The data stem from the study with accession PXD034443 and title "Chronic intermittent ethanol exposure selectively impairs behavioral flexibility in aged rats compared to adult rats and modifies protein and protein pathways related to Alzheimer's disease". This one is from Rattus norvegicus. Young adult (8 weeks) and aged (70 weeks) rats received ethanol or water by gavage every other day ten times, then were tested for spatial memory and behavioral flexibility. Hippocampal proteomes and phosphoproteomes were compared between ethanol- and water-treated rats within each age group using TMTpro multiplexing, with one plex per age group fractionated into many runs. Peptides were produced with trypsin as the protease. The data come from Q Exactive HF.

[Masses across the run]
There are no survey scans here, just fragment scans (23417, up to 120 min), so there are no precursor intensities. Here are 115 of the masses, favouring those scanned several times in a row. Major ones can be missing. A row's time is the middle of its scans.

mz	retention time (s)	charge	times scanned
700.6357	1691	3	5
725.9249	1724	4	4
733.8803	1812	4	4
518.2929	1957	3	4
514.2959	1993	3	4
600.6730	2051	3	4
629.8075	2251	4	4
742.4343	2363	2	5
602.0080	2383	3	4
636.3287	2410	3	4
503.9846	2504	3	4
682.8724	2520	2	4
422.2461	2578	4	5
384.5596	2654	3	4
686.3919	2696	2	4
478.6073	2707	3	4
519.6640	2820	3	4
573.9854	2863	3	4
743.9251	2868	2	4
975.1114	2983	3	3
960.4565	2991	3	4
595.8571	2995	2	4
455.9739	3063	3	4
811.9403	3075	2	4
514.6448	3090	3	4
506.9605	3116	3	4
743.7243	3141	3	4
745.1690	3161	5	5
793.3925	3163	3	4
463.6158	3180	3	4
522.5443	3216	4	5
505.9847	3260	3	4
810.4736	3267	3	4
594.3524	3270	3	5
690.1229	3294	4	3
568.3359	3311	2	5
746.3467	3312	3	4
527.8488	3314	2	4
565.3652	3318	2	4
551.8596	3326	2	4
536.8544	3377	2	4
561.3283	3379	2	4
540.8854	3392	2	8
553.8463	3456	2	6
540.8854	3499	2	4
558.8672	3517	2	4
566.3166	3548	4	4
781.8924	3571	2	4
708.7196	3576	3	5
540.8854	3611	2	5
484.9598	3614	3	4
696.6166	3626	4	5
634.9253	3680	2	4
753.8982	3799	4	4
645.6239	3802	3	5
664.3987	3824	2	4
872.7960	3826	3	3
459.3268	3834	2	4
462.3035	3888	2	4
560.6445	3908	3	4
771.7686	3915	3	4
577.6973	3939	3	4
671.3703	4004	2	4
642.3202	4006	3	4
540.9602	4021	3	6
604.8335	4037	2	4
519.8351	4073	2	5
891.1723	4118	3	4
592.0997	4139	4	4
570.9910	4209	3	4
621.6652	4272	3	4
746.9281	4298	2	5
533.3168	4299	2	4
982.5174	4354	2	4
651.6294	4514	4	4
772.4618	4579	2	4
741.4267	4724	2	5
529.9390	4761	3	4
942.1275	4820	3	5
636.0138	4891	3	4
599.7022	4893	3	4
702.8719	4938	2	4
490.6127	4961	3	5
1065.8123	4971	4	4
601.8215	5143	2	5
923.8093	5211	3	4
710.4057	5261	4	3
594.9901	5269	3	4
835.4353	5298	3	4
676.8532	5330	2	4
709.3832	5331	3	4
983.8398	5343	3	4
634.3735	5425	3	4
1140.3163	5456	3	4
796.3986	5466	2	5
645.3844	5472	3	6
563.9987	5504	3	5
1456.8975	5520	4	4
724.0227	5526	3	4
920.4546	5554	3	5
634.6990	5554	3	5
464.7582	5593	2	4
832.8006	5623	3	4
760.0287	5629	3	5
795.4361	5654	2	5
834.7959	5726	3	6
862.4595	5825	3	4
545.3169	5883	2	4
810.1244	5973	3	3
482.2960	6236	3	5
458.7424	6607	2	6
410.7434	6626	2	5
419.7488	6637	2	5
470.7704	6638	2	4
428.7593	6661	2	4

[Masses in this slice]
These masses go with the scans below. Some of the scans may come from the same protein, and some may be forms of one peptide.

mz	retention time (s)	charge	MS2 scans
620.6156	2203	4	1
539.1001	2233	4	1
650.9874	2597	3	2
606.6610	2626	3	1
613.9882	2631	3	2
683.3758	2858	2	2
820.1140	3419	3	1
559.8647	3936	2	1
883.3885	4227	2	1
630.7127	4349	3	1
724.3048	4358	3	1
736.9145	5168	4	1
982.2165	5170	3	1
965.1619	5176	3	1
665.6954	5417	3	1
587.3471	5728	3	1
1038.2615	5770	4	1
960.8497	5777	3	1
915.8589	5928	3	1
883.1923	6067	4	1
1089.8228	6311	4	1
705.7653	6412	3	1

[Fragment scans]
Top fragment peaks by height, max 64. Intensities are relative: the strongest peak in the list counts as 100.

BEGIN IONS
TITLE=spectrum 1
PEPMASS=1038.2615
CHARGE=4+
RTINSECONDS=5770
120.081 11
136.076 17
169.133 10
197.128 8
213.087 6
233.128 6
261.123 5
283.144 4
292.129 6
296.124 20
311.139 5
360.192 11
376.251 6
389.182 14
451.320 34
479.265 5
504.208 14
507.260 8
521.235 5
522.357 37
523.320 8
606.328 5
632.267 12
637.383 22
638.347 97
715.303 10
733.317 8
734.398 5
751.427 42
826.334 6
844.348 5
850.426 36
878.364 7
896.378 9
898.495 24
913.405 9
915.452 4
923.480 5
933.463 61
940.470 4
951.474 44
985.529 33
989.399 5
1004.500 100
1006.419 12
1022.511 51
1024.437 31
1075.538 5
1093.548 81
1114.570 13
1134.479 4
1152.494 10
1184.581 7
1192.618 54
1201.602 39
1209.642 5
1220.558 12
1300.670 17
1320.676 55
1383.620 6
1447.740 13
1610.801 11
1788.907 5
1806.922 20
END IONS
First choice: (tmtpro)-AFDPDTAAVQPYQDQTYQPVYFVSESFNDAK(tmtpro)
ID confidence: confident, 99%
Other contenders: none close
From: Tyrosine 3-monooxygenase (Th, P04177)
Fragment matches:
m/z 120.081: imm F
m/z 136.076: imm Y
m/z 169.133: int. PV-CO
m/z 197.128: int. PV
m/z 213.087: int. DP
m/z 233.128: int. PY-CO
m/z 261.123: int. PY
m/z 283.144: int. YF-CO
m/z 292.129: int. YQ
m/z 311.139: int. YF
m/z 360.192: int. PVY
m/z 376.251: b1
m/z 389.182: int. QPY
m/z 451.320: y1
m/z 504.208: int. PYQD
m/z 507.260: int. PVYF
m/z 521.235: int. QTYQ
m/z 522.357: y2
m/z 523.320: b2
m/z 606.328: int. PVYFV
m/z 632.267: int. PYQDQ
m/z 637.383: y3
m/z 638.347: b3
m/z 733.317: int. PYQDQT
m/z 734.398: y4-NH3
m/z 751.427: y4
m/z 850.426: b5
m/z 898.495: y5
m/z 923.480: a6
m/z 933.463: b6-H2O
m/z 951.474: b6
m/z 985.529: y6
m/z 1004.500: b7-H2O
m/z 1022.511: b7
m/z 1075.538: b8-H2O
m/z 1093.548: b8
m/z 1114.570: y7
m/z 1184.581: y8-NH3
m/z 1192.618: b9
m/z 1201.602: y8
m/z 1300.670: y9
m/z 1320.676: b10
m/z 1447.740: y10
m/z 1610.801: y11
m/z 1788.907: y13-H2O
m/z 1806.922: y13

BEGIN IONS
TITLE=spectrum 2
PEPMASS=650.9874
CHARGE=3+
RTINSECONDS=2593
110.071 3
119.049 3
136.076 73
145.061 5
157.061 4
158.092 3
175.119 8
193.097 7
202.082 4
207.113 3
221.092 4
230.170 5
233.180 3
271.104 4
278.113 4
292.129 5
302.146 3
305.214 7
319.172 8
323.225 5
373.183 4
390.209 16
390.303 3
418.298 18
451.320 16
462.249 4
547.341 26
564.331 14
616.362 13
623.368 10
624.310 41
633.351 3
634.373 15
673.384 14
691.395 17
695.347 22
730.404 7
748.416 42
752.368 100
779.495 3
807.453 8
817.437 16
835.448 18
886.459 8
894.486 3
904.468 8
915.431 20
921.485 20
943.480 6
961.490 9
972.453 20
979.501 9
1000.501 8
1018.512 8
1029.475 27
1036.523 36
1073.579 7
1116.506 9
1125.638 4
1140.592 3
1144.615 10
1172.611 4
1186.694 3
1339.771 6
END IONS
First choice: (tmtpro)-LESGGSSGGYGAYAAGSR
ID confidence: confident, 99%
Other contenders: none close
From: SH3 and multiple ankyrin repeat domains protein 1 (Shank1, Q9WV48)
Fragment matches:
m/z 136.076: imm Y
m/z 145.061: int. SG
m/z 158.092: y1-NH3
m/z 175.119: y1
m/z 193.097: int. GY-CO
m/z 202.082: int. SGG
m/z 221.092: int. GY
m/z 278.113: int. GGY
m/z 292.129: int. YGA
m/z 302.146: y3-NH3
m/z 305.214: whole tag
m/z 319.172: y3
m/z 373.183: y4-NH3
m/z 390.209: y4
m/z 390.303: a1
m/z 418.298: b1
m/z 547.341: b2
m/z 616.362: b3-H2O
m/z 624.310: y6
m/z 634.373: b3
m/z 673.384: b4-H2O
m/z 691.395: b4
m/z 695.347: y7
m/z 730.404: b5-H2O
m/z 748.416: b5
m/z 752.368: y8
m/z 807.453: a6
m/z 817.437: b6-H2O
m/z 835.448: b6
m/z 904.468: b7-H2O
m/z 915.431: y9
m/z 961.490: b8-H2O
m/z 972.453: y10
m/z 979.501: b8
m/z 1018.512: b9-H2O
m/z 1029.475: y11
m/z 1036.523: b9
m/z 1116.506: y12

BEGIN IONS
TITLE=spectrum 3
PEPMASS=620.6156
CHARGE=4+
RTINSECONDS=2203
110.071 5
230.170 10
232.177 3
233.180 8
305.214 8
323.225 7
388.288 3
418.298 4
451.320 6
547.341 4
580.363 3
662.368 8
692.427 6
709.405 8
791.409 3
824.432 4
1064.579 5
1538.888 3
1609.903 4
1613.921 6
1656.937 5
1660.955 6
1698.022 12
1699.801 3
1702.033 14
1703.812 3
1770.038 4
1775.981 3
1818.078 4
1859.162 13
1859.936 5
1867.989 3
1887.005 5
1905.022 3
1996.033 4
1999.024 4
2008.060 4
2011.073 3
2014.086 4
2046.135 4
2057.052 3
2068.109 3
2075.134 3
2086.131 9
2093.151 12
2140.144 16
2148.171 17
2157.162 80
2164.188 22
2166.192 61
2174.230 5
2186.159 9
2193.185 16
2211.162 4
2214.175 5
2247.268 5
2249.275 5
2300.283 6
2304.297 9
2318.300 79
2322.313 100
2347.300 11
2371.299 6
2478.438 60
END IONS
First choice: (tmtpro)-IEDEK(tmtpro)K(tmtpro)DEEK(tmtpro)
ID confidence: probable, 90%
Other contenders: none close
From: Nucleosome assembly protein 1-like 1 (Q6P769)
Fragment matches:
m/z 305.214: whole tag
m/z 418.298: b1
m/z 451.320: y1
m/z 547.341: b2
m/z 580.363: y2
m/z 662.368: b3
m/z 709.405: y3
m/z 791.409: b4
m/z 824.432: y4
m/z 1818.078: y7

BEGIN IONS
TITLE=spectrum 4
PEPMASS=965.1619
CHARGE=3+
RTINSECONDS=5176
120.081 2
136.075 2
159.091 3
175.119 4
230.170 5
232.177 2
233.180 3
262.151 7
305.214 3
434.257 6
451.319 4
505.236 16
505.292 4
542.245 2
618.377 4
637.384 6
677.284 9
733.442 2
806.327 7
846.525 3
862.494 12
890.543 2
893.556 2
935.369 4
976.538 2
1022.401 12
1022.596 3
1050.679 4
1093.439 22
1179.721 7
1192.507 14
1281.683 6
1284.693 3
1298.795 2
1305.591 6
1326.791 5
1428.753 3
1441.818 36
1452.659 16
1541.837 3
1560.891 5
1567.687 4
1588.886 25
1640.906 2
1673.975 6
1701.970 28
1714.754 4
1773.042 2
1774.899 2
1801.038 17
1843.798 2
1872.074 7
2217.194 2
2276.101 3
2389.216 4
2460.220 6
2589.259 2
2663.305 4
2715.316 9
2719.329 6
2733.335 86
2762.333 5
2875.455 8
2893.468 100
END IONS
First choice: (tmtpro)-EALK(tmtpro)EFDFLVASEEGDNESR
ID confidence: confident, 99%
Other contenders: none close
From: Striatin (Strn, P70483)
Fragment matches:
m/z 120.081: imm F
m/z 175.119: y1
m/z 262.151: y2
m/z 305.214: whole tag
m/z 434.257: b1
m/z 505.236: y4
m/z 505.292: b2
m/z 618.377: b3
m/z 677.284: y6
m/z 806.327: y7
m/z 935.369: y8
m/z 1022.401: y9
m/z 1050.679: b4
m/z 1093.439: y10
m/z 1179.721: b5
m/z 1192.507: y11
m/z 1298.795: a6
m/z 1305.591: y12
m/z 1326.791: b6
m/z 1441.818: b7
m/z 1452.659: y13
m/z 1560.891: a8
m/z 1567.687: y14
m/z 1588.886: b8
m/z 1673.975: a9
m/z 1701.970: b9
m/z 1714.754: y15
m/z 1773.042: a10
m/z 1801.038: b10
m/z 1843.798: y16
m/z 1872.074: b11
m/z 2217.194: b14
m/z 2276.101: y17
m/z 2460.220: y19
m/z 2893.468: parent

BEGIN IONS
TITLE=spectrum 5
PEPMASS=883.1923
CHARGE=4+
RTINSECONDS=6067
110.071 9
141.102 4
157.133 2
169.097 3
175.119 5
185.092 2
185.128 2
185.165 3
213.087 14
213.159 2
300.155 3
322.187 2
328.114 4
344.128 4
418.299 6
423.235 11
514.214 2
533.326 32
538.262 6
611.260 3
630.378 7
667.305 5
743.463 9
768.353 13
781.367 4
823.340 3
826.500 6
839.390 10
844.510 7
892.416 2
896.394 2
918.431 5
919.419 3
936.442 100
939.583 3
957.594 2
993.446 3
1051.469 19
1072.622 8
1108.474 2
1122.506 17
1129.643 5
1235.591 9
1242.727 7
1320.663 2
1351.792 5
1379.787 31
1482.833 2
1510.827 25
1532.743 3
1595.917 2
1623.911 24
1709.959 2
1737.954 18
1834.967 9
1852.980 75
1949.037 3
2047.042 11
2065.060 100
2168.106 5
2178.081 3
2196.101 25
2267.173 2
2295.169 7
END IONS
First choice: (tmtpro)-IDPLTLDGLHMLNDPDMVLADPATEDTFR
ID confidence: confident, 99%
Other contenders: none close
From: CREB-regulated transcription coactivator 1 (Crtc1, Q157S1)
Fragment matches:
m/z 110.071: imm H
m/z 141.102: int. PA-CO
m/z 157.133: int. LA-CO
m/z 169.097: int. PA
m/z 175.119: y1
m/z 185.092: int. DP-CO
m/z 185.128: int. LA
m/z 185.165: int. VL-CO
m/z 213.087: int. DP
m/z 213.159: int. VL
m/z 300.155: int. LAD
m/z 322.187: y2
m/z 328.114: int. DPD
m/z 344.128: int. PDM
m/z 418.299: b1
m/z 423.235: y3
m/z 514.214: int. PATED
m/z 533.326: b2
m/z 538.262: y4
m/z 630.378: b3
m/z 667.305: y5
m/z 743.463: b4
m/z 768.353: y6
m/z 826.500: b5-H2O
m/z 839.390: y7
m/z 844.510: b5
m/z 918.431: y8-H2O
m/z 919.419: y8-NH3
m/z 936.442: y8
m/z 939.583: b6-H2O
m/z 957.594: b6
m/z 1051.469: y9
m/z 1072.622: b7
m/z 1122.506: y10
m/z 1129.643: b8
m/z 1235.591: y11
m/z 1242.727: b9
m/z 1351.792: a10
m/z 1379.787: b10
m/z 1482.833: a11
m/z 1510.827: b11
m/z 1595.917: a12
m/z 1623.911: b12
m/z 1709.959: a13
m/z 1737.954: b13
m/z 1834.967: b14-H2O
m/z 1852.980: b14
m/z 2047.042: b16-H2O
m/z 2065.060: b16
m/z 2168.106: a17
m/z 2178.081: b17-H2O
m/z 2196.101: b17
m/z 2267.173: a18
m/z 2295.169: b18

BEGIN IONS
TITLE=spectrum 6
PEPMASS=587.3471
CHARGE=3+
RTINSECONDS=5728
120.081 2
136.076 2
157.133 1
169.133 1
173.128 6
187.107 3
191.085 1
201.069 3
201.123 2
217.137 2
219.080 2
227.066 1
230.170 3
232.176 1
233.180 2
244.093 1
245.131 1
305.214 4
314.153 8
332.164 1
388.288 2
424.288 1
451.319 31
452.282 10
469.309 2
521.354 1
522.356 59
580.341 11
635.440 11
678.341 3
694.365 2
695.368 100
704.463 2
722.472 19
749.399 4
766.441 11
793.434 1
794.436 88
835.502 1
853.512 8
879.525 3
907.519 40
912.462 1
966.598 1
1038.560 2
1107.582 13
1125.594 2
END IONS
First choice: (tmtpro)-FQDVLMSLAK(tmtpro)
ID confidence: confident, 99%
Other contenders: none close
From: Talin 2 (Tln2, D3ZA84)
Fragment matches:
m/z 120.081: imm F
m/z 173.128: int. SL-CO
m/z 191.085: int. MS-CO
m/z 201.069: int. MS-H2O
m/z 201.123: int. SL
m/z 217.137: int. LM-CO
m/z 219.080: int. MS
m/z 244.093: int. QD
m/z 245.131: int. LM
m/z 305.214: whole tag
m/z 314.153: int. LMS-H2O
m/z 332.164: int. LMS
m/z 424.288: a1
m/z 451.319: y1
m/z 452.282: b1
m/z 522.356: y2
m/z 580.341: b2
m/z 635.440: y3
m/z 678.341: b3-NH3
m/z 695.368: b3
m/z 704.463: y4-H2O
m/z 722.472: y4
m/z 766.441: a4
m/z 794.436: b4
m/z 835.502: y5-H2O
m/z 853.512: y5
m/z 879.525: a5
m/z 907.519: b5
m/z 966.598: y6
m/z 1038.560: b6
m/z 1107.582: b7-H2O
m/z 1125.594: b7

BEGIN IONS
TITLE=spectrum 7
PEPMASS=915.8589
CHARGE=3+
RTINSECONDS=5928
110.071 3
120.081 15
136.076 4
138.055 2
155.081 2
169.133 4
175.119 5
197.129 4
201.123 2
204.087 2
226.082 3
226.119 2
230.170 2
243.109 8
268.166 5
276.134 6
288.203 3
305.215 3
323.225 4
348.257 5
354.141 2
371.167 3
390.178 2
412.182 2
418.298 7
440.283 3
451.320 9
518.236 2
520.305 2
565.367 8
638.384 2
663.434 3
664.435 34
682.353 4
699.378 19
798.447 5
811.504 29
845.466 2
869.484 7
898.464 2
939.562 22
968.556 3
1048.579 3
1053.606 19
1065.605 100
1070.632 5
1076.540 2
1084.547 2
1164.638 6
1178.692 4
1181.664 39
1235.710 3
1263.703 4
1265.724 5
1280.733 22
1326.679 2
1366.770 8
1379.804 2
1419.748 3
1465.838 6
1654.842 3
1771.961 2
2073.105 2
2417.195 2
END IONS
First choice: (tmtpro)-IFVFQNQVVTSIPVAVPQGEIR
ID confidence: confident, 99%
Other contenders: none close
From: Transmembrane protein 231 (Tmem231, Q5FVM1)
Fragment matches:
m/z 120.081: imm F
m/z 169.133: int. PV-CO
m/z 175.119: y1
m/z 197.129: int. PV
m/z 201.123: int. VT
m/z 226.119: int. PQ
m/z 243.109: int. QN
m/z 268.166: int. PVA
m/z 276.134: int. FQ
m/z 288.203: y2
m/z 305.215: whole tag
m/z 371.167: int. QNQ
m/z 390.178: int. FQN
m/z 412.182: int. PQGE
m/z 418.298: b1
m/z 518.236: int. FQNQ
m/z 565.367: b2
m/z 664.435: b3
m/z 682.353: y6-NH3
m/z 699.378: y6
m/z 798.447: y7
m/z 811.504: b4
m/z 869.484: y8
m/z 939.562: b5
m/z 968.556: y9
m/z 1048.579: y10-NH3
m/z 1053.606: b6
m/z 1065.605: y10
m/z 1164.638: y21²⁺
m/z 1178.692: y11
m/z 1181.664: b7
m/z 1263.703: b8-NH3
m/z 1265.724: y12
m/z 1280.733: b8
m/z 1366.770: y13
m/z 1379.804: b9
m/z 1465.838: y14

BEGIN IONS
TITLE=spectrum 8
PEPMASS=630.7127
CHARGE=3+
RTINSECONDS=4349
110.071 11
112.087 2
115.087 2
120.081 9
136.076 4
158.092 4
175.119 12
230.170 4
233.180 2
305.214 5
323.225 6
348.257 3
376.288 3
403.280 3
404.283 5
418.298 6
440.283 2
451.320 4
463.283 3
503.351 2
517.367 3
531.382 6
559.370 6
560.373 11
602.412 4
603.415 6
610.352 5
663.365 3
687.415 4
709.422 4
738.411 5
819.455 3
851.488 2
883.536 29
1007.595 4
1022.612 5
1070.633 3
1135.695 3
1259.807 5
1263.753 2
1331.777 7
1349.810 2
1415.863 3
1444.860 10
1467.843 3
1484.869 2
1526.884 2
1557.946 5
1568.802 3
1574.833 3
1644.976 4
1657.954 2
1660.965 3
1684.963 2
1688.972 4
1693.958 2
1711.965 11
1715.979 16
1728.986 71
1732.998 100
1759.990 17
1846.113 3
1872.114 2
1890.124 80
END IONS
First choice: (tmtpro)-TGFQLRPVAGLLSAR
ID confidence: confident, 99%
Other contenders: none close
From: Tyrosine 3-monooxygenase (Th, P04177)
Fragment matches:
m/z 112.087: imm R-NH3
m/z 120.081: imm F
m/z 158.092: y1-NH3
m/z 175.119: y1
m/z 305.214: whole tag
m/z 463.283: b2
m/z 610.352: b3
m/z 687.415: y7
m/z 738.411: b4
m/z 851.488: b5
m/z 883.536: y9
m/z 1007.595: b6
m/z 1022.612: y10-NH3
m/z 1135.695: y11-NH3
m/z 1263.753: y12-NH3
m/z 1331.777: b10
m/z 1444.860: b11
m/z 1467.843: y14-NH3
m/z 1484.869: y14
m/z 1557.946: b12
m/z 1644.976: b13
m/z 1890.124: parent

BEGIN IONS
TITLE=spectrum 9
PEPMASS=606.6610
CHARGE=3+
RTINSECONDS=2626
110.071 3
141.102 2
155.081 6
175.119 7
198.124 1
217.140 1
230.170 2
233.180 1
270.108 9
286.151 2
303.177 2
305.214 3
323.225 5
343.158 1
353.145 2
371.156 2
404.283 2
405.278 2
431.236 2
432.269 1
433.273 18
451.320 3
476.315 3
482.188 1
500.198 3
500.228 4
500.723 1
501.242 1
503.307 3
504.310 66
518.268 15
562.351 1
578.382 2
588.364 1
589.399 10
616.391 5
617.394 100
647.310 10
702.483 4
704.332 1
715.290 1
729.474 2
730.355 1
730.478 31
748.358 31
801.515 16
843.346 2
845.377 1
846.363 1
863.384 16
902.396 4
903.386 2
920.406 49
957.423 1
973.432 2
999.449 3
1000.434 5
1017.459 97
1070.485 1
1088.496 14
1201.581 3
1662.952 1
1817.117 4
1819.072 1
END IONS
First choice: (tmtpro)-QALIAPGDTESQQR
ID confidence: confident, 99%
Other contenders: none close
From: Talin 2 (Tln2, D3ZA84)
Fragment matches:
m/z 155.081: int. PG
m/z 175.119: y1
m/z 270.108: int. PGD
m/z 286.151: y2-NH3
m/z 303.177: y2
m/z 305.214: whole tag
m/z 371.156: int. PGDT
m/z 405.278: a1
m/z 431.236: y3
m/z 433.273: b1
m/z 476.315: a2
m/z 500.198: int. PGDTE
m/z 500.228: y9-H2O²⁺
m/z 500.723: y9-NH3²⁺
m/z 501.242: y4-NH3
m/z 504.310: b2
m/z 518.268: y4
m/z 589.399: a3
m/z 617.394: b3
m/z 647.310: y5
m/z 702.483: a4
m/z 730.478: b4
m/z 748.358: y6
m/z 801.515: b5
m/z 845.377: y7-H2O
m/z 846.363: y7-NH3
m/z 863.384: y7
m/z 902.396: y8-H2O
m/z 903.386: y8-NH3
m/z 920.406: y8
m/z 999.449: y9-H2O
m/z 1000.434: y9-NH3
m/z 1017.459: y9
m/z 1070.485: y10-H2O
m/z 1088.496: y10
m/z 1201.581: y11

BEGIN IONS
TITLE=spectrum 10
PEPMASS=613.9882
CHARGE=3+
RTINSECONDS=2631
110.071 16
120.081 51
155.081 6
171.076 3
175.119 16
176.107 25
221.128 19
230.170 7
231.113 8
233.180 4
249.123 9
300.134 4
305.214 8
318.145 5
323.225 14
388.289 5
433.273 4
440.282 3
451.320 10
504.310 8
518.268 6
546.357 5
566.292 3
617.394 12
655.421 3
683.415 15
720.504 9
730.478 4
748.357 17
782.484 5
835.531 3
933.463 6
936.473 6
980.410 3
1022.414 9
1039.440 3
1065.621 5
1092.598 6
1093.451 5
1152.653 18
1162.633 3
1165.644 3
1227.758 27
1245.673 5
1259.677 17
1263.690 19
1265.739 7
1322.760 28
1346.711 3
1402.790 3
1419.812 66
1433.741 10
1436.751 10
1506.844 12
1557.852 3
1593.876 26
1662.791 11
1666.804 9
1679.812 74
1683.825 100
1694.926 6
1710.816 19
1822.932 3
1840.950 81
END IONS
First choice: (tmtpro)-QALIAPGDTESQQR plus a sodium ion in place of a proton (+21.982 Da), site not determined
ID confidence: possible, 40%
Other contenders: none close
From: Talin 2 (Tln2, D3ZA84), if the peptide is right
Fragment matches:
m/z 175.119: y1
m/z 305.214: whole tag
m/z 433.273: b1
m/z 504.310: b2
m/z 518.268: y4
m/z 617.394: b3
m/z 730.478: b4
m/z 748.357: y6
m/z 1022.414: y9-NH3
m/z 1039.440: y9
m/z 1092.598: b8
m/z 1093.451: y10-NH3

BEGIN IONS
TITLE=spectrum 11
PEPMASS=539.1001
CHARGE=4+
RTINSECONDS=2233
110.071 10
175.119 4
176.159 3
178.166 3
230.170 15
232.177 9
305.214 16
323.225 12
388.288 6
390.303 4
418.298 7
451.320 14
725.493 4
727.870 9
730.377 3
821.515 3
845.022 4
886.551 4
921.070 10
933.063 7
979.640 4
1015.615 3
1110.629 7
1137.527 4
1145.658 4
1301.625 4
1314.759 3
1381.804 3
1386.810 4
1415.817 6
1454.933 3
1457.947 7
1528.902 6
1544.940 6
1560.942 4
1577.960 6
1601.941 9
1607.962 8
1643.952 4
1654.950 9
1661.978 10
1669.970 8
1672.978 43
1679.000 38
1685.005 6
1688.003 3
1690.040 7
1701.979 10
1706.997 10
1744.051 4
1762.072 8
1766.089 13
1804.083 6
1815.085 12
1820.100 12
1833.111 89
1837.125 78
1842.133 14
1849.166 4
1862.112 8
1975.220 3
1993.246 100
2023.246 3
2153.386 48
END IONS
First choice: (tmtpro)-LK(tmtpro)EQYK(tmtpro)K(tmtpro)
ID confidence: probable, 90%
Other contenders: none close
From: Striatin (Strn, P70483) (or a close relative)
Fragment matches:
m/z 305.214: whole tag
m/z 390.303: a1
m/z 418.298: b1
m/z 451.320: y1
m/z 979.640: b3
m/z 2153.386: parent

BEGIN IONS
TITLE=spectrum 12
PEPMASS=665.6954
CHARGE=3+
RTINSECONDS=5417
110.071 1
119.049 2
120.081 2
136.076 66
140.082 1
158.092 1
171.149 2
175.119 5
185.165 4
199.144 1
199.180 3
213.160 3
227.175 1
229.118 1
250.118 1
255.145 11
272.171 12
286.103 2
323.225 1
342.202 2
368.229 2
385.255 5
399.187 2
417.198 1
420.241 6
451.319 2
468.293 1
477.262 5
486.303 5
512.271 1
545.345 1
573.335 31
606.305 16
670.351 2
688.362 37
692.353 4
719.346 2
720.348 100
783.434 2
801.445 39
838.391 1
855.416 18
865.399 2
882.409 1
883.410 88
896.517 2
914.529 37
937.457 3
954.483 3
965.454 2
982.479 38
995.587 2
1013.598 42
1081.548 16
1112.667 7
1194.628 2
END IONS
First choice: (tmtpro)-DGENYVVLLDSTLPR
ID confidence: confident, 99%
Other contenders: none close
From: Nodal modulator 1 (Nomo1, D3ZSA9)
Fragment matches:
m/z 136.076: imm Y
m/z 158.092: y1-NH3
m/z 171.149: int. VV-CO
m/z 175.119: y1
m/z 185.165: int. VL-CO
m/z 199.144: int. VV
m/z 199.180: int. LL-CO
m/z 213.160: int. VL
m/z 227.175: int. LL
m/z 229.118: int. LD
m/z 255.145: y2-NH3
m/z 272.171: y2
m/z 342.202: int. LLD
m/z 368.229: y3-NH3
m/z 385.255: y3
m/z 417.198: int. LDST
m/z 420.241: b1
m/z 468.293: y4-H2O
m/z 477.262: b2
m/z 486.303: y4
m/z 573.335: y5
m/z 606.305: b3
m/z 670.351: y6-H2O
m/z 688.362: y6
m/z 692.353: a4
m/z 720.348: b4
m/z 783.434: y7-H2O
m/z 801.445: y7
m/z 855.416: a5
m/z 865.399: b5-H2O
m/z 883.410: b5
m/z 896.517: y8-H2O
m/z 914.529: y8
m/z 954.483: a6
m/z 965.454: b6-NH3
m/z 982.479: b6
m/z 995.587: y9-H2O
m/z 1013.598: y9
m/z 1081.548: b7
m/z 1112.667: y10
m/z 1194.628: b8

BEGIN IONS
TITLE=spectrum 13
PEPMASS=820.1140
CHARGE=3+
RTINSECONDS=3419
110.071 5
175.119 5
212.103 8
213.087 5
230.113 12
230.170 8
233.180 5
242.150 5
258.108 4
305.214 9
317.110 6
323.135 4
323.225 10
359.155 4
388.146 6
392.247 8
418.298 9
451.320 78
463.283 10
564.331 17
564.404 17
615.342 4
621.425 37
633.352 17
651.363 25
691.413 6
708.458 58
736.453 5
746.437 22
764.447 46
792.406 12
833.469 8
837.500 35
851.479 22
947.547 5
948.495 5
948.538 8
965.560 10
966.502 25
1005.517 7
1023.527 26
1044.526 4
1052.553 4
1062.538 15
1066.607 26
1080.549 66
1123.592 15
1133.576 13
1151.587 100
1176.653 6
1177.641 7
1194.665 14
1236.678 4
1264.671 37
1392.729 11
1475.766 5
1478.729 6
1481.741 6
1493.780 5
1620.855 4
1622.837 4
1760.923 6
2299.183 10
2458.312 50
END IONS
First choice: (tmtpro)-SATSLSN(deam)GGAIQTQESGIK(tmtpro)
ID confidence: confident, 99%
Other contenders: none close
From: Voltage-dependent N-type calcium channel subunit alpha-1B (Cacna1b, Q02294)
Fragment matches:
m/z 212.103: int. QT-H2O
m/z 230.113: int. QT
m/z 242.150: int. IQ
m/z 258.108: int. QE
m/z 305.214: whole tag
m/z 317.110: int. SN(deam)GG
m/z 359.155: int. TQE
m/z 392.247: b1
m/z 451.320: y1
m/z 463.283: b2
m/z 564.331: b3
m/z 564.404: y2
m/z 621.425: y3
m/z 633.352: b4-H2O
m/z 651.363: b4
m/z 708.458: y4
m/z 736.453: a5
m/z 746.437: b5-H2O
m/z 764.447: b5
m/z 833.469: b6-H2O
m/z 837.500: y5
m/z 851.479: b6
m/z 947.547: y6-H2O
m/z 948.495: b7-H2O
m/z 948.538: y6-NH3
m/z 965.560: y6
m/z 966.502: b7
m/z 1005.517: b8-H2O
m/z 1023.527: b8
m/z 1052.553: a9
m/z 1062.538: b9-H2O
m/z 1066.607: y7
m/z 1080.549: b9
m/z 1123.592: a10
m/z 1133.576: b10-H2O
m/z 1151.587: b10
m/z 1176.653: y8-H2O
m/z 1177.641: y8-NH3
m/z 1194.665: y8
m/z 1236.678: a11
m/z 1264.671: b11
m/z 1392.729: b12
m/z 1475.766: b13-H2O
m/z 1493.780: b13

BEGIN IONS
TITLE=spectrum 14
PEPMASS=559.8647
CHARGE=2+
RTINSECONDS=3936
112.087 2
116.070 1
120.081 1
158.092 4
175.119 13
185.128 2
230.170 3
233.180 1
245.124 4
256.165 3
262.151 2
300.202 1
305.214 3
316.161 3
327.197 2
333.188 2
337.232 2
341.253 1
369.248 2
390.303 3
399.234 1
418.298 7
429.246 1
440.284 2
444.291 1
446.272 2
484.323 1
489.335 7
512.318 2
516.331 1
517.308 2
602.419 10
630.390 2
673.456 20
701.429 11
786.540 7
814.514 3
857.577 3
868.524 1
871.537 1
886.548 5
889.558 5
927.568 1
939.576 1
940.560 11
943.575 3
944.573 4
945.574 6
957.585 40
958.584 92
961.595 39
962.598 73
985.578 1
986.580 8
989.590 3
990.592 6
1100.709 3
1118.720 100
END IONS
First choice: (tmtpro)-IALALASR
ID confidence: confident, 99%
Other contenders: none close
From: Glutathione hydrolase 7 (Ggt7, Q99MZ4)
Fragment matches:
m/z 112.087: imm R-NH3
m/z 158.092: y1-NH3
m/z 175.119: y1
m/z 245.124: y2-NH3
m/z 262.151: y2
m/z 305.214: whole tag
m/z 316.161: y3-NH3
m/z 333.188: y3
m/z 390.303: a1
m/z 418.298: b1
m/z 429.246: y4-NH3
m/z 446.272: y4
m/z 489.335: b2
m/z 517.308: y5
m/z 602.419: b3
m/z 630.390: y6
m/z 673.456: b4
m/z 701.429: y7
m/z 786.540: b5
m/z 857.577: b6
m/z 1118.720: parent

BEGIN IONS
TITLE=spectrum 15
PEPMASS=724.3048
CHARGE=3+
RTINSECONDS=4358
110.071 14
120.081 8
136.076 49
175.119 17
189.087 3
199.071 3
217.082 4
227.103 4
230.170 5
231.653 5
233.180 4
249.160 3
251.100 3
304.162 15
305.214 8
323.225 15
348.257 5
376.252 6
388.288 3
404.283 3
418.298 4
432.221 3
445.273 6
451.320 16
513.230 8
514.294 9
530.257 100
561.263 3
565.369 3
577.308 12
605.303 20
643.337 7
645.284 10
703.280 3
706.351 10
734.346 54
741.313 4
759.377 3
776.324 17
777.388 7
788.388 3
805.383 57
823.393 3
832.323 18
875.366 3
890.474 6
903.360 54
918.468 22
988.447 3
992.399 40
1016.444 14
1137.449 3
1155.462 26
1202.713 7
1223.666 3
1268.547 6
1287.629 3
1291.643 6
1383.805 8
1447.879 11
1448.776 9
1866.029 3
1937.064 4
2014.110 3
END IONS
First choice: (tmtpro)-AS(ph)C(cam)EALYSEMDPEER
ID confidence: confident, 99%
Other contenders: none close
From: Voltage-dependent N-type calcium channel subunit alpha-1B (Cacna1b, Q02294)
Fragment matches:
m/z 136.076: imm Y
m/z 175.119: y1
m/z 189.087: int. SE-CO
m/z 199.071: int. SE-H2O
m/z 217.082: int. SE
m/z 227.103: int. PE
m/z 251.100: int. YS
m/z 304.162: y2
m/z 305.214: whole tag
m/z 348.257: a1
m/z 376.252: b1
m/z 445.273: b2-H3PO4
m/z 513.230: y4-NH3
m/z 530.257: y4
m/z 605.303: b3-H3PO4
m/z 645.284: y5
m/z 703.280: b3
m/z 734.346: b4-H3PO4
m/z 776.324: y6
m/z 805.383: b5-H3PO4
m/z 832.323: b4
m/z 875.366: a5
m/z 903.360: b5
m/z 918.468: b6-H3PO4
m/z 988.447: a6
m/z 992.399: y8
m/z 1016.444: b6
m/z 1137.449: y9-H2O
m/z 1155.462: y9
m/z 1268.547: y10

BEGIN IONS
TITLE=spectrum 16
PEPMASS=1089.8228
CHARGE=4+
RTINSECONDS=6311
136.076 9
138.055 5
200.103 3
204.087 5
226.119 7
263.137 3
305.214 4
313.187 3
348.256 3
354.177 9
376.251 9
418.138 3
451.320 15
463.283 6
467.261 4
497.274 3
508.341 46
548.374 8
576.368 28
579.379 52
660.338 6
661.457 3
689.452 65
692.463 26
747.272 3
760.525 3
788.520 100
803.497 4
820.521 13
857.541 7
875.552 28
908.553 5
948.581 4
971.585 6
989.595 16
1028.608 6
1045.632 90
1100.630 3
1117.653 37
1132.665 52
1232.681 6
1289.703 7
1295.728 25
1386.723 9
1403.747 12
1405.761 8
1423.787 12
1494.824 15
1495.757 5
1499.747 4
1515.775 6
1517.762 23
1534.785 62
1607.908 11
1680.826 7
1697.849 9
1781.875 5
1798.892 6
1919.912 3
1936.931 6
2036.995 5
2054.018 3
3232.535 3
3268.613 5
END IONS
First choice: (tmtpro)-ASLLVSNQN(deam)GNMYTSSVYGSLASVLAQYSPQQLAGK(tmtpro)
ID confidence: confident, 99%
Other contenders: none close
From: Hydroxymethylglutaryl-CoA synthase, cytoplasmic (Hmgcs1, P17425)
Fragment matches:
m/z 136.076: imm Y
m/z 200.103: int. AQ
m/z 226.119: int. PQ
m/z 263.137: int. VY
m/z 305.214: whole tag
m/z 313.187: int. LAQ
m/z 348.256: a1
m/z 354.177: int. PQQ
m/z 376.251: b1
m/z 418.138: int. N(deam)GNM
m/z 451.320: y1
m/z 463.283: b2
m/z 467.261: int. PQQL
m/z 508.341: y2
m/z 548.374: a3
m/z 576.368: b3
m/z 579.379: y3
m/z 661.457: a4
m/z 689.452: b4
m/z 692.463: y4
m/z 760.525: a5
m/z 788.520: b5
m/z 803.497: y5-NH3
m/z 820.521: y5
m/z 857.541: b6-H2O
m/z 875.552: b6
m/z 948.581: y6
m/z 971.585: b7-H2O
m/z 989.595: b7
m/z 1028.608: y7-NH3
m/z 1045.632: y7
m/z 1100.630: b8-NH3
m/z 1117.653: b8
m/z 1132.665: y8
m/z 1232.681: b9
m/z 1289.703: b10
m/z 1295.728: y9
m/z 1386.723: b11-NH3
m/z 1403.747: b11
m/z 1423.787: y10
m/z 1494.824: y11
m/z 1517.762: b12-NH3
m/z 1534.785: b12
m/z 1607.908: y12
m/z 1680.826: b13-NH3
m/z 1697.849: b13
m/z 1781.875: b14-NH3
m/z 1798.892: b14
m/z 2054.018: b17-H2O

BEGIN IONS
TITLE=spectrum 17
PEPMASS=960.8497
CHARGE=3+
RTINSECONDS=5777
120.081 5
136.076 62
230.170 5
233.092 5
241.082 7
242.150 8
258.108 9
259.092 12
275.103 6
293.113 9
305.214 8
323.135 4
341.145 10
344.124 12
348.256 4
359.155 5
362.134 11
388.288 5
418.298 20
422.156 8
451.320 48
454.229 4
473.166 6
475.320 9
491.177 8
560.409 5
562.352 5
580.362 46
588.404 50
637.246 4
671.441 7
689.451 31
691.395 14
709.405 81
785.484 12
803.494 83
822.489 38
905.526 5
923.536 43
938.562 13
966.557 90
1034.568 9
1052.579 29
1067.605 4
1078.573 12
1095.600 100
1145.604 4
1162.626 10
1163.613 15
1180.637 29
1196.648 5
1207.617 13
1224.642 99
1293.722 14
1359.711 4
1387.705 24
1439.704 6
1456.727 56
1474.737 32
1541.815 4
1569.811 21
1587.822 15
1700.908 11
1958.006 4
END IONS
First choice: (tmtpro)-IGITNYEEYSLIQETIEEK(tmtpro)
ID confidence: confident, 99%
Other contenders: none close
From: Talin 2 (Tln2, D3ZA84)
Fragment matches:
m/z 136.076: imm Y
m/z 241.082: int. EE-H2O
m/z 242.150: int. IQ
m/z 258.108: int. QE
m/z 259.092: int. EE
m/z 275.103: int. YE-H2O
m/z 293.113: int. YE
m/z 305.214: whole tag
m/z 341.145: int. QET-H2O
m/z 359.155: int. QET
m/z 418.298: b1
m/z 422.156: int. YEE
m/z 451.320: y1
m/z 475.320: b2
m/z 560.409: a3
m/z 562.352: y2-H2O
m/z 580.362: y2
m/z 588.404: b3
m/z 671.441: b4-H2O
m/z 689.451: b4
m/z 691.395: y3-H2O
m/z 709.405: y3
m/z 785.484: b5-H2O
m/z 803.494: b5
m/z 822.489: y4
m/z 905.526: y5-H2O
m/z 923.536: y5
m/z 938.562: a6
m/z 966.557: b6
m/z 1034.568: y6-H2O
m/z 1052.579: y6
m/z 1067.605: a7
m/z 1078.573: b7-NH3
m/z 1095.600: b7
m/z 1162.626: y7-H2O
m/z 1163.613: y7-NH3
m/z 1180.637: y7
m/z 1196.648: a8
m/z 1207.617: b8-NH3
m/z 1224.642: b8
m/z 1293.722: y8
m/z 1359.711: a9
m/z 1387.705: b9
m/z 1456.727: b10-H2O
m/z 1474.737: b10
m/z 1569.811: b11-H2O
m/z 1587.822: b11
m/z 1700.908: b12
m/z 1958.006: b14

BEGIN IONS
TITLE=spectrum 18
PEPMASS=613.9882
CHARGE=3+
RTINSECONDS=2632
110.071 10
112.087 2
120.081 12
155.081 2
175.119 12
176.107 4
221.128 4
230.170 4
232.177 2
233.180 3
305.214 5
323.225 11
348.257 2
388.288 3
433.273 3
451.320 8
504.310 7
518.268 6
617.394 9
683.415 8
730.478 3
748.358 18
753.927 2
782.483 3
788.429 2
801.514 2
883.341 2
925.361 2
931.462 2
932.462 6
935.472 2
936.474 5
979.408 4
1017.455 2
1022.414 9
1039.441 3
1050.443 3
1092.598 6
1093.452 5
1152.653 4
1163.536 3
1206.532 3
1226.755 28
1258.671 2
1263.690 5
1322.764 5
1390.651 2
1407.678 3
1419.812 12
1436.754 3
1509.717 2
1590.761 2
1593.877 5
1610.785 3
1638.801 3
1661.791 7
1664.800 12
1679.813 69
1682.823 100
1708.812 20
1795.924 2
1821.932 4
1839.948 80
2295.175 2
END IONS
Against scan 9, this peptide measures about 21.98 Da heavier. Recurring here: scan 9's b1, b2, b3, b4, b5, y1, y4 and y6. Moved by the same mass: scan 9's y9 to 1039.441.
First choice: (tmtpro)-QALIAPGDTESQQR with a sodium ion in place of a proton (+21.982 Da) (unlocalised)
ID confidence: probable, 90%
Other contenders: none close
From: Talin 2 (Tln2, D3ZA84)
Fragment matches:
m/z 112.087: imm R-NH3
m/z 175.119: y1
m/z 305.214: whole tag
m/z 433.273: b1
m/z 504.310: b2
m/z 518.268: y4
m/z 617.394: b3
m/z 730.478: b4
m/z 748.358: y6
m/z 801.514: b5
m/z 925.361: y8-NH3
m/z 1022.414: y9-NH3
m/z 1039.441: y9
m/z 1092.598: b8
m/z 1093.452: y10-NH3
m/z 1206.532: y11-NH3
m/z 1390.651: y13-NH3
m/z 1407.678: y13
m/z 1839.948: parent

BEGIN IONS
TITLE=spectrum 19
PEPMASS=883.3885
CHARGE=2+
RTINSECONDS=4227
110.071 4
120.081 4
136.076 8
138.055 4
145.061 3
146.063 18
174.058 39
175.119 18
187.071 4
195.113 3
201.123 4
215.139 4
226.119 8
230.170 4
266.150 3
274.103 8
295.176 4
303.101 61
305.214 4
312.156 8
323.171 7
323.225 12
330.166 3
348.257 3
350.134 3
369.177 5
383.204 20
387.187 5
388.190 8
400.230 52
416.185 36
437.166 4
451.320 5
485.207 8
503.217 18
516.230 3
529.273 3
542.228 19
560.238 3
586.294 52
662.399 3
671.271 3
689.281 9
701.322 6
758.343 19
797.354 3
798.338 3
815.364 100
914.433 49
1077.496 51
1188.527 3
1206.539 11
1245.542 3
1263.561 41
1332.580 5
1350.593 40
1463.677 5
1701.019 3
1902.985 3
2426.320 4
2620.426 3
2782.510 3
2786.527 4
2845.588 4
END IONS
First choice: (ac)-MELSGEYVGGDGEPQR
ID confidence: confident, 99%
Other contenders: none close
From: RCG20739, isoform CRA_b (Gon7, A6JEL5)
Fragment matches:
m/z 136.076: imm Y
m/z 145.061: int. SG
m/z 146.063: a1
m/z 174.058: b1
m/z 175.119: y1
m/z 187.071: int. GE
m/z 201.123: int. LS
m/z 226.119: int. PQ
m/z 274.103: int. SGE
m/z 303.101: b2
m/z 312.156: int. ELS-H2O
m/z 330.166: int. ELS
m/z 350.134: int. GEY
m/z 383.204: y3-NH3
m/z 387.187: int. ELSG
m/z 388.190: a3
m/z 400.230: y3
m/z 416.185: b3
m/z 437.166: int. SGEY
m/z 485.207: b4-H2O
m/z 503.217: b4
m/z 529.273: y4
m/z 542.228: b5-H2O
m/z 560.238: b5
m/z 586.294: y5
m/z 671.271: b6-H2O
m/z 689.281: b6
m/z 701.322: y6
m/z 758.343: y7
m/z 797.354: y8-H2O
m/z 798.338: y8-NH3
m/z 815.364: y8
m/z 914.433: y9
m/z 1077.496: y10
m/z 1188.527: y11-H2O
m/z 1206.539: y11
m/z 1245.542: y12-H2O
m/z 1263.561: y12
m/z 1332.580: y13-H2O
m/z 1350.593: y13
m/z 1463.677: y14

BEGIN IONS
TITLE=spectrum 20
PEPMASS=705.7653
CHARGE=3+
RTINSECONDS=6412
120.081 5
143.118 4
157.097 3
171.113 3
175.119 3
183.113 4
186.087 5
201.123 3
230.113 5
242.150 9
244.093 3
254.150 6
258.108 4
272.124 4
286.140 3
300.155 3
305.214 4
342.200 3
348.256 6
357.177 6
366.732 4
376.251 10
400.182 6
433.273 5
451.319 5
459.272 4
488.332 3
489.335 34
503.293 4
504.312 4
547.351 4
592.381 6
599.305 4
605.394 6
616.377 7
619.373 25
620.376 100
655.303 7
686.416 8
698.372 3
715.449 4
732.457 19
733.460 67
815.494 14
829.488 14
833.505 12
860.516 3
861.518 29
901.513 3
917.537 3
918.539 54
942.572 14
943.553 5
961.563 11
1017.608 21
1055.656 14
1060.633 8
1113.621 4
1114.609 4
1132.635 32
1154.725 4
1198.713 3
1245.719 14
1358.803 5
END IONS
First choice: (tmtpro)-GLSGLTQVLLNVLTLNR
ID confidence: confident, 99%
Other contenders: none close
From: Glutathione hydrolase 7 (Ggt7, Q99MZ4)
Fragment matches:
m/z 175.119: y1
m/z 305.214: whole tag
m/z 503.293: y4
m/z 616.377: y5
m/z 619.373: b4
m/z 715.449: y6
m/z 732.457: b5
m/z 815.494: b6-H2O
m/z 829.488: y7
m/z 833.505: b6
m/z 942.572: y8
m/z 943.553: b7-H2O
m/z 961.563: b7
m/z 1055.656: y9
m/z 1060.633: b8
m/z 1154.725: y10

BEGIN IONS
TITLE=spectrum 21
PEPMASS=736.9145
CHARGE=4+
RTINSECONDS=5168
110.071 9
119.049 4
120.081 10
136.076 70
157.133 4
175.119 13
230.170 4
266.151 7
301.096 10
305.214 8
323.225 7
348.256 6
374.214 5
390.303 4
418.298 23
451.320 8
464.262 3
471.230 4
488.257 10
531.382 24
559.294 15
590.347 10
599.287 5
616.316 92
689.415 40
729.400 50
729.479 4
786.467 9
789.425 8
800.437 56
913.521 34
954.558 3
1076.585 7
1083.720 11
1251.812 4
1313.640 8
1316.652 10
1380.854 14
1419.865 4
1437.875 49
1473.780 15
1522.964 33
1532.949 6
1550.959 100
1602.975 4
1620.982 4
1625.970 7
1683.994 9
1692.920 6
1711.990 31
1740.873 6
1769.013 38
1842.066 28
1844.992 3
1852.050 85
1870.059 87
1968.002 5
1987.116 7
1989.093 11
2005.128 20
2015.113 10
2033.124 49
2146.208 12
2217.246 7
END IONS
First choice: (tmtpro)-LLPTVVRPAEGLC(cam)GTYLALGANGAAR
ID confidence: confident, 99%
Other contenders: none close
From: Glutathione hydrolase 7 (Ggt7, Q99MZ4)
Fragment matches:
m/z 136.076: imm Y
m/z 175.119: y1
m/z 305.214: whole tag
m/z 374.214: y4
m/z 390.303: a1
m/z 418.298: b1
m/z 471.230: y5-NH3
m/z 488.257: y5
m/z 531.382: b2
m/z 559.294: y6
m/z 599.287: y7-NH3
m/z 616.316: y7
m/z 729.400: y8
m/z 729.479: b4
m/z 800.437: y9
m/z 913.521: y10
m/z 1076.585: y11
m/z 1083.720: b7
m/z 1251.812: b9
m/z 1380.854: b10
m/z 1419.865: b11-H2O
m/z 1437.875: b11
m/z 1522.964: a12
m/z 1532.949: b12-H2O
m/z 1550.959: b12

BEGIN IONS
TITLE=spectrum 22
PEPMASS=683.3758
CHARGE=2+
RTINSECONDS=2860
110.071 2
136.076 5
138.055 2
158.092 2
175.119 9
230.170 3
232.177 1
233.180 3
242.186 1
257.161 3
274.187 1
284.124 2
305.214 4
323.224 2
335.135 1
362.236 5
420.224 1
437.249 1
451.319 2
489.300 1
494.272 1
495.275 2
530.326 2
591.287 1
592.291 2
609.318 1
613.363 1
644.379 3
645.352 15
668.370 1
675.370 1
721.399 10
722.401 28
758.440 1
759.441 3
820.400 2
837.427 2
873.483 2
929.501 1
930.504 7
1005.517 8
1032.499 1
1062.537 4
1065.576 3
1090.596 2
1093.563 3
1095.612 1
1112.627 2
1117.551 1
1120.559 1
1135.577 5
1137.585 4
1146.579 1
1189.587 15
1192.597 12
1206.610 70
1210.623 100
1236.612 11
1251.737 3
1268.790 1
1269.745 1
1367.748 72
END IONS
First choice: (tmtpro)-GPADINGYVR
ID confidence: probable, 90%
Other contenders: none close
From: Inactive phospholipase C-like protein 1 (Plcl1, Q62688)
Fragment matches:
m/z 136.076: imm Y
m/z 158.092: y1-NH3
m/z 175.119: y1
m/z 257.161: y2-NH3
m/z 274.187: y2
m/z 305.214: whole tag
m/z 362.236: b1
m/z 420.224: y3-NH3
m/z 437.249: y3
m/z 494.272: y4
m/z 530.326: b3
m/z 591.287: y5-NH3
m/z 645.352: b4
m/z 721.399: y6
m/z 758.440: b5
m/z 929.501: b7

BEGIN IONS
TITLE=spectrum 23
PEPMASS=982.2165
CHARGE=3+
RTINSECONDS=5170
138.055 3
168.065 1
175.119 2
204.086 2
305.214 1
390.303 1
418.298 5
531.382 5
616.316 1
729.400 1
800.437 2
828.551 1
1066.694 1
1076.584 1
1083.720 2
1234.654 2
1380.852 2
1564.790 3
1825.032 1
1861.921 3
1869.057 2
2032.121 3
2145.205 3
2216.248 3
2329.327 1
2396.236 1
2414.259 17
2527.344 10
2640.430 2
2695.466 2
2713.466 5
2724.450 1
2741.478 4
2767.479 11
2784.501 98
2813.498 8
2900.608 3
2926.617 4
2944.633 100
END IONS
Same neutral mass as scan 21, at another charge and at about the same time. Recurring here: that scan's b2, b7, b10, y1, y7, y8, y9 and y11.
First choice: (tmtpro)-LLPTVVRPAEGLC(cam)GTYLALGANGAAR
ID confidence: probable, 90%
Other contenders: none close
From: Glutathione hydrolase 7 (Ggt7, Q99MZ4)
Fragment matches:
m/z 175.119: y1
m/z 305.214: whole tag
m/z 390.303: a1
m/z 418.298: b1
m/z 531.382: b2
m/z 616.316: y7
m/z 729.400: y8
m/z 800.437: y9
m/z 828.551: b5
m/z 1066.694: b7-NH3
m/z 1076.584: y11
m/z 1083.720: b7
m/z 1234.654: y13
m/z 1380.852: b10
m/z 1564.790: y16
m/z 1861.921: y19
m/z 1869.057: b15
m/z 2032.121: b16
m/z 2145.205: b17
m/z 2216.248: b18
m/z 2329.327: b19
m/z 2396.236: y24-H2O
m/z 2414.259: y24
m/z 2527.344: y25
m/z 2944.633: parent

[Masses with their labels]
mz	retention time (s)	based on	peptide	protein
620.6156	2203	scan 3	(tmtpro)-IEDEK(tmtpro)K(tmtpro)DEEK(tmtpro)	Nucleosome assembly protein 1-like 1 (Q6P769)
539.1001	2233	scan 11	(tmtpro)-LK(tmtpro)EQYK(tmtpro)K(tmtpro)	Strn (or a close relative)
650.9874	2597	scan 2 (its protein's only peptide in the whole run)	(tmtpro)-LESGGSSGGYGAYAAGSR	Shank1 (rests on one peptide)
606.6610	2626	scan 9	(tmtpro)-QALIAPGDTESQQR	Tln2
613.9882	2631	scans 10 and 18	(tmtpro)-QALIAPGDTESQQR with a sodium ion in place of a proton (+21.982 Da) (unlocalised)	Tln2
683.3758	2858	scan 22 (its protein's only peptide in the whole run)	(tmtpro)-GPADINGYVR	Plcl1 (rests on one peptide)
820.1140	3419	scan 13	(tmtpro)-SATSLSN(deam)GGAIQTQESGIK(tmtpro)	Cacna1b
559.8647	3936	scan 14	(tmtpro)-IALALASR	Ggt7
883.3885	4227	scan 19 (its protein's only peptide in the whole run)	(ac)-MELSGEYVGGDGEPQR	Gon7 (rests on one peptide)
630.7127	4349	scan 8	(tmtpro)-TGFQLRPVAGLLSAR	Th
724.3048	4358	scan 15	(tmtpro)-AS(ph)C(cam)EALYSEMDPEER	Cacna1b
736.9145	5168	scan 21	(tmtpro)-LLPTVVRPAEGLC(cam)GTYLALGANGAAR	Ggt7
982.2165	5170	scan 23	(tmtpro)-LLPTVVRPAEGLC(cam)GTYLALGANGAAR	Ggt7
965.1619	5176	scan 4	(tmtpro)-EALK(tmtpro)EFDFLVASEEGDNESR	Strn
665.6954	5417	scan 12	(tmtpro)-DGENYVVLLDSTLPR	Nomo1
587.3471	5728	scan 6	(tmtpro)-FQDVLMSLAK(tmtpro)	Tln2
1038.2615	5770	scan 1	(tmtpro)-AFDPDTAAVQPYQDQTYQPVYFVSESFNDAK(tmtpro)	Th
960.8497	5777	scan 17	(tmtpro)-IGITNYEEYSLIQETIEEK(tmtpro)	Tln2
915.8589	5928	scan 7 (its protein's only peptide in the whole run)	(tmtpro)-IFVFQNQVVTSIPVAVPQGEIR	Tmem231 (rests on one peptide)
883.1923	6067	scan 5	(tmtpro)-IDPLTLDGLHMLNDPDMVLADPATEDTFR	Crtc1
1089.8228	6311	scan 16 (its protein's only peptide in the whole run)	(tmtpro)-ASLLVSNQN(deam)GNMYTSSVYGSLASVLAQYSPQQLAGK(tmtpro)	Hmgcs1 (rests on one peptide)
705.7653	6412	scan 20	(tmtpro)-GLSGLTQVLLNVLTLNR	Ggt7

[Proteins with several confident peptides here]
- Scans 1 and 8: 2 peptides of Tyrosine 3-monooxygenase (Th, P04177). These scans cover residues 284-298 and 412-442 of its 498 residues.
- Scans 4 and 11: 2 peptides of Striatin (Strn, P70483). These scans cover residues 283-302 and 332-338 of its 780 residues. 1 of the peptides could also come from a close relative.
- Scans 6, 9, 17 and 18: 3 peptides of Talin 2 (Tln2, D3ZA84). These scans cover residues 123-141, 669-678 and 1175-1188 of its 2559 residues. Scan 10 may belong here too.
- Scans 13 and 15: 2 peptides of Voltage-dependent N-type calcium channel subunit alpha-1B (Cacna1b, Q02294). These scans cover residues 783-797 and 1916-1934 of its 2336 residues.
- Scans 14, 20, 21 and 23: 3 peptides of Glutathione hydrolase 7 (Ggt7, Q99MZ4). These scans cover residues 414-421 and 543-585 of its 662 residues.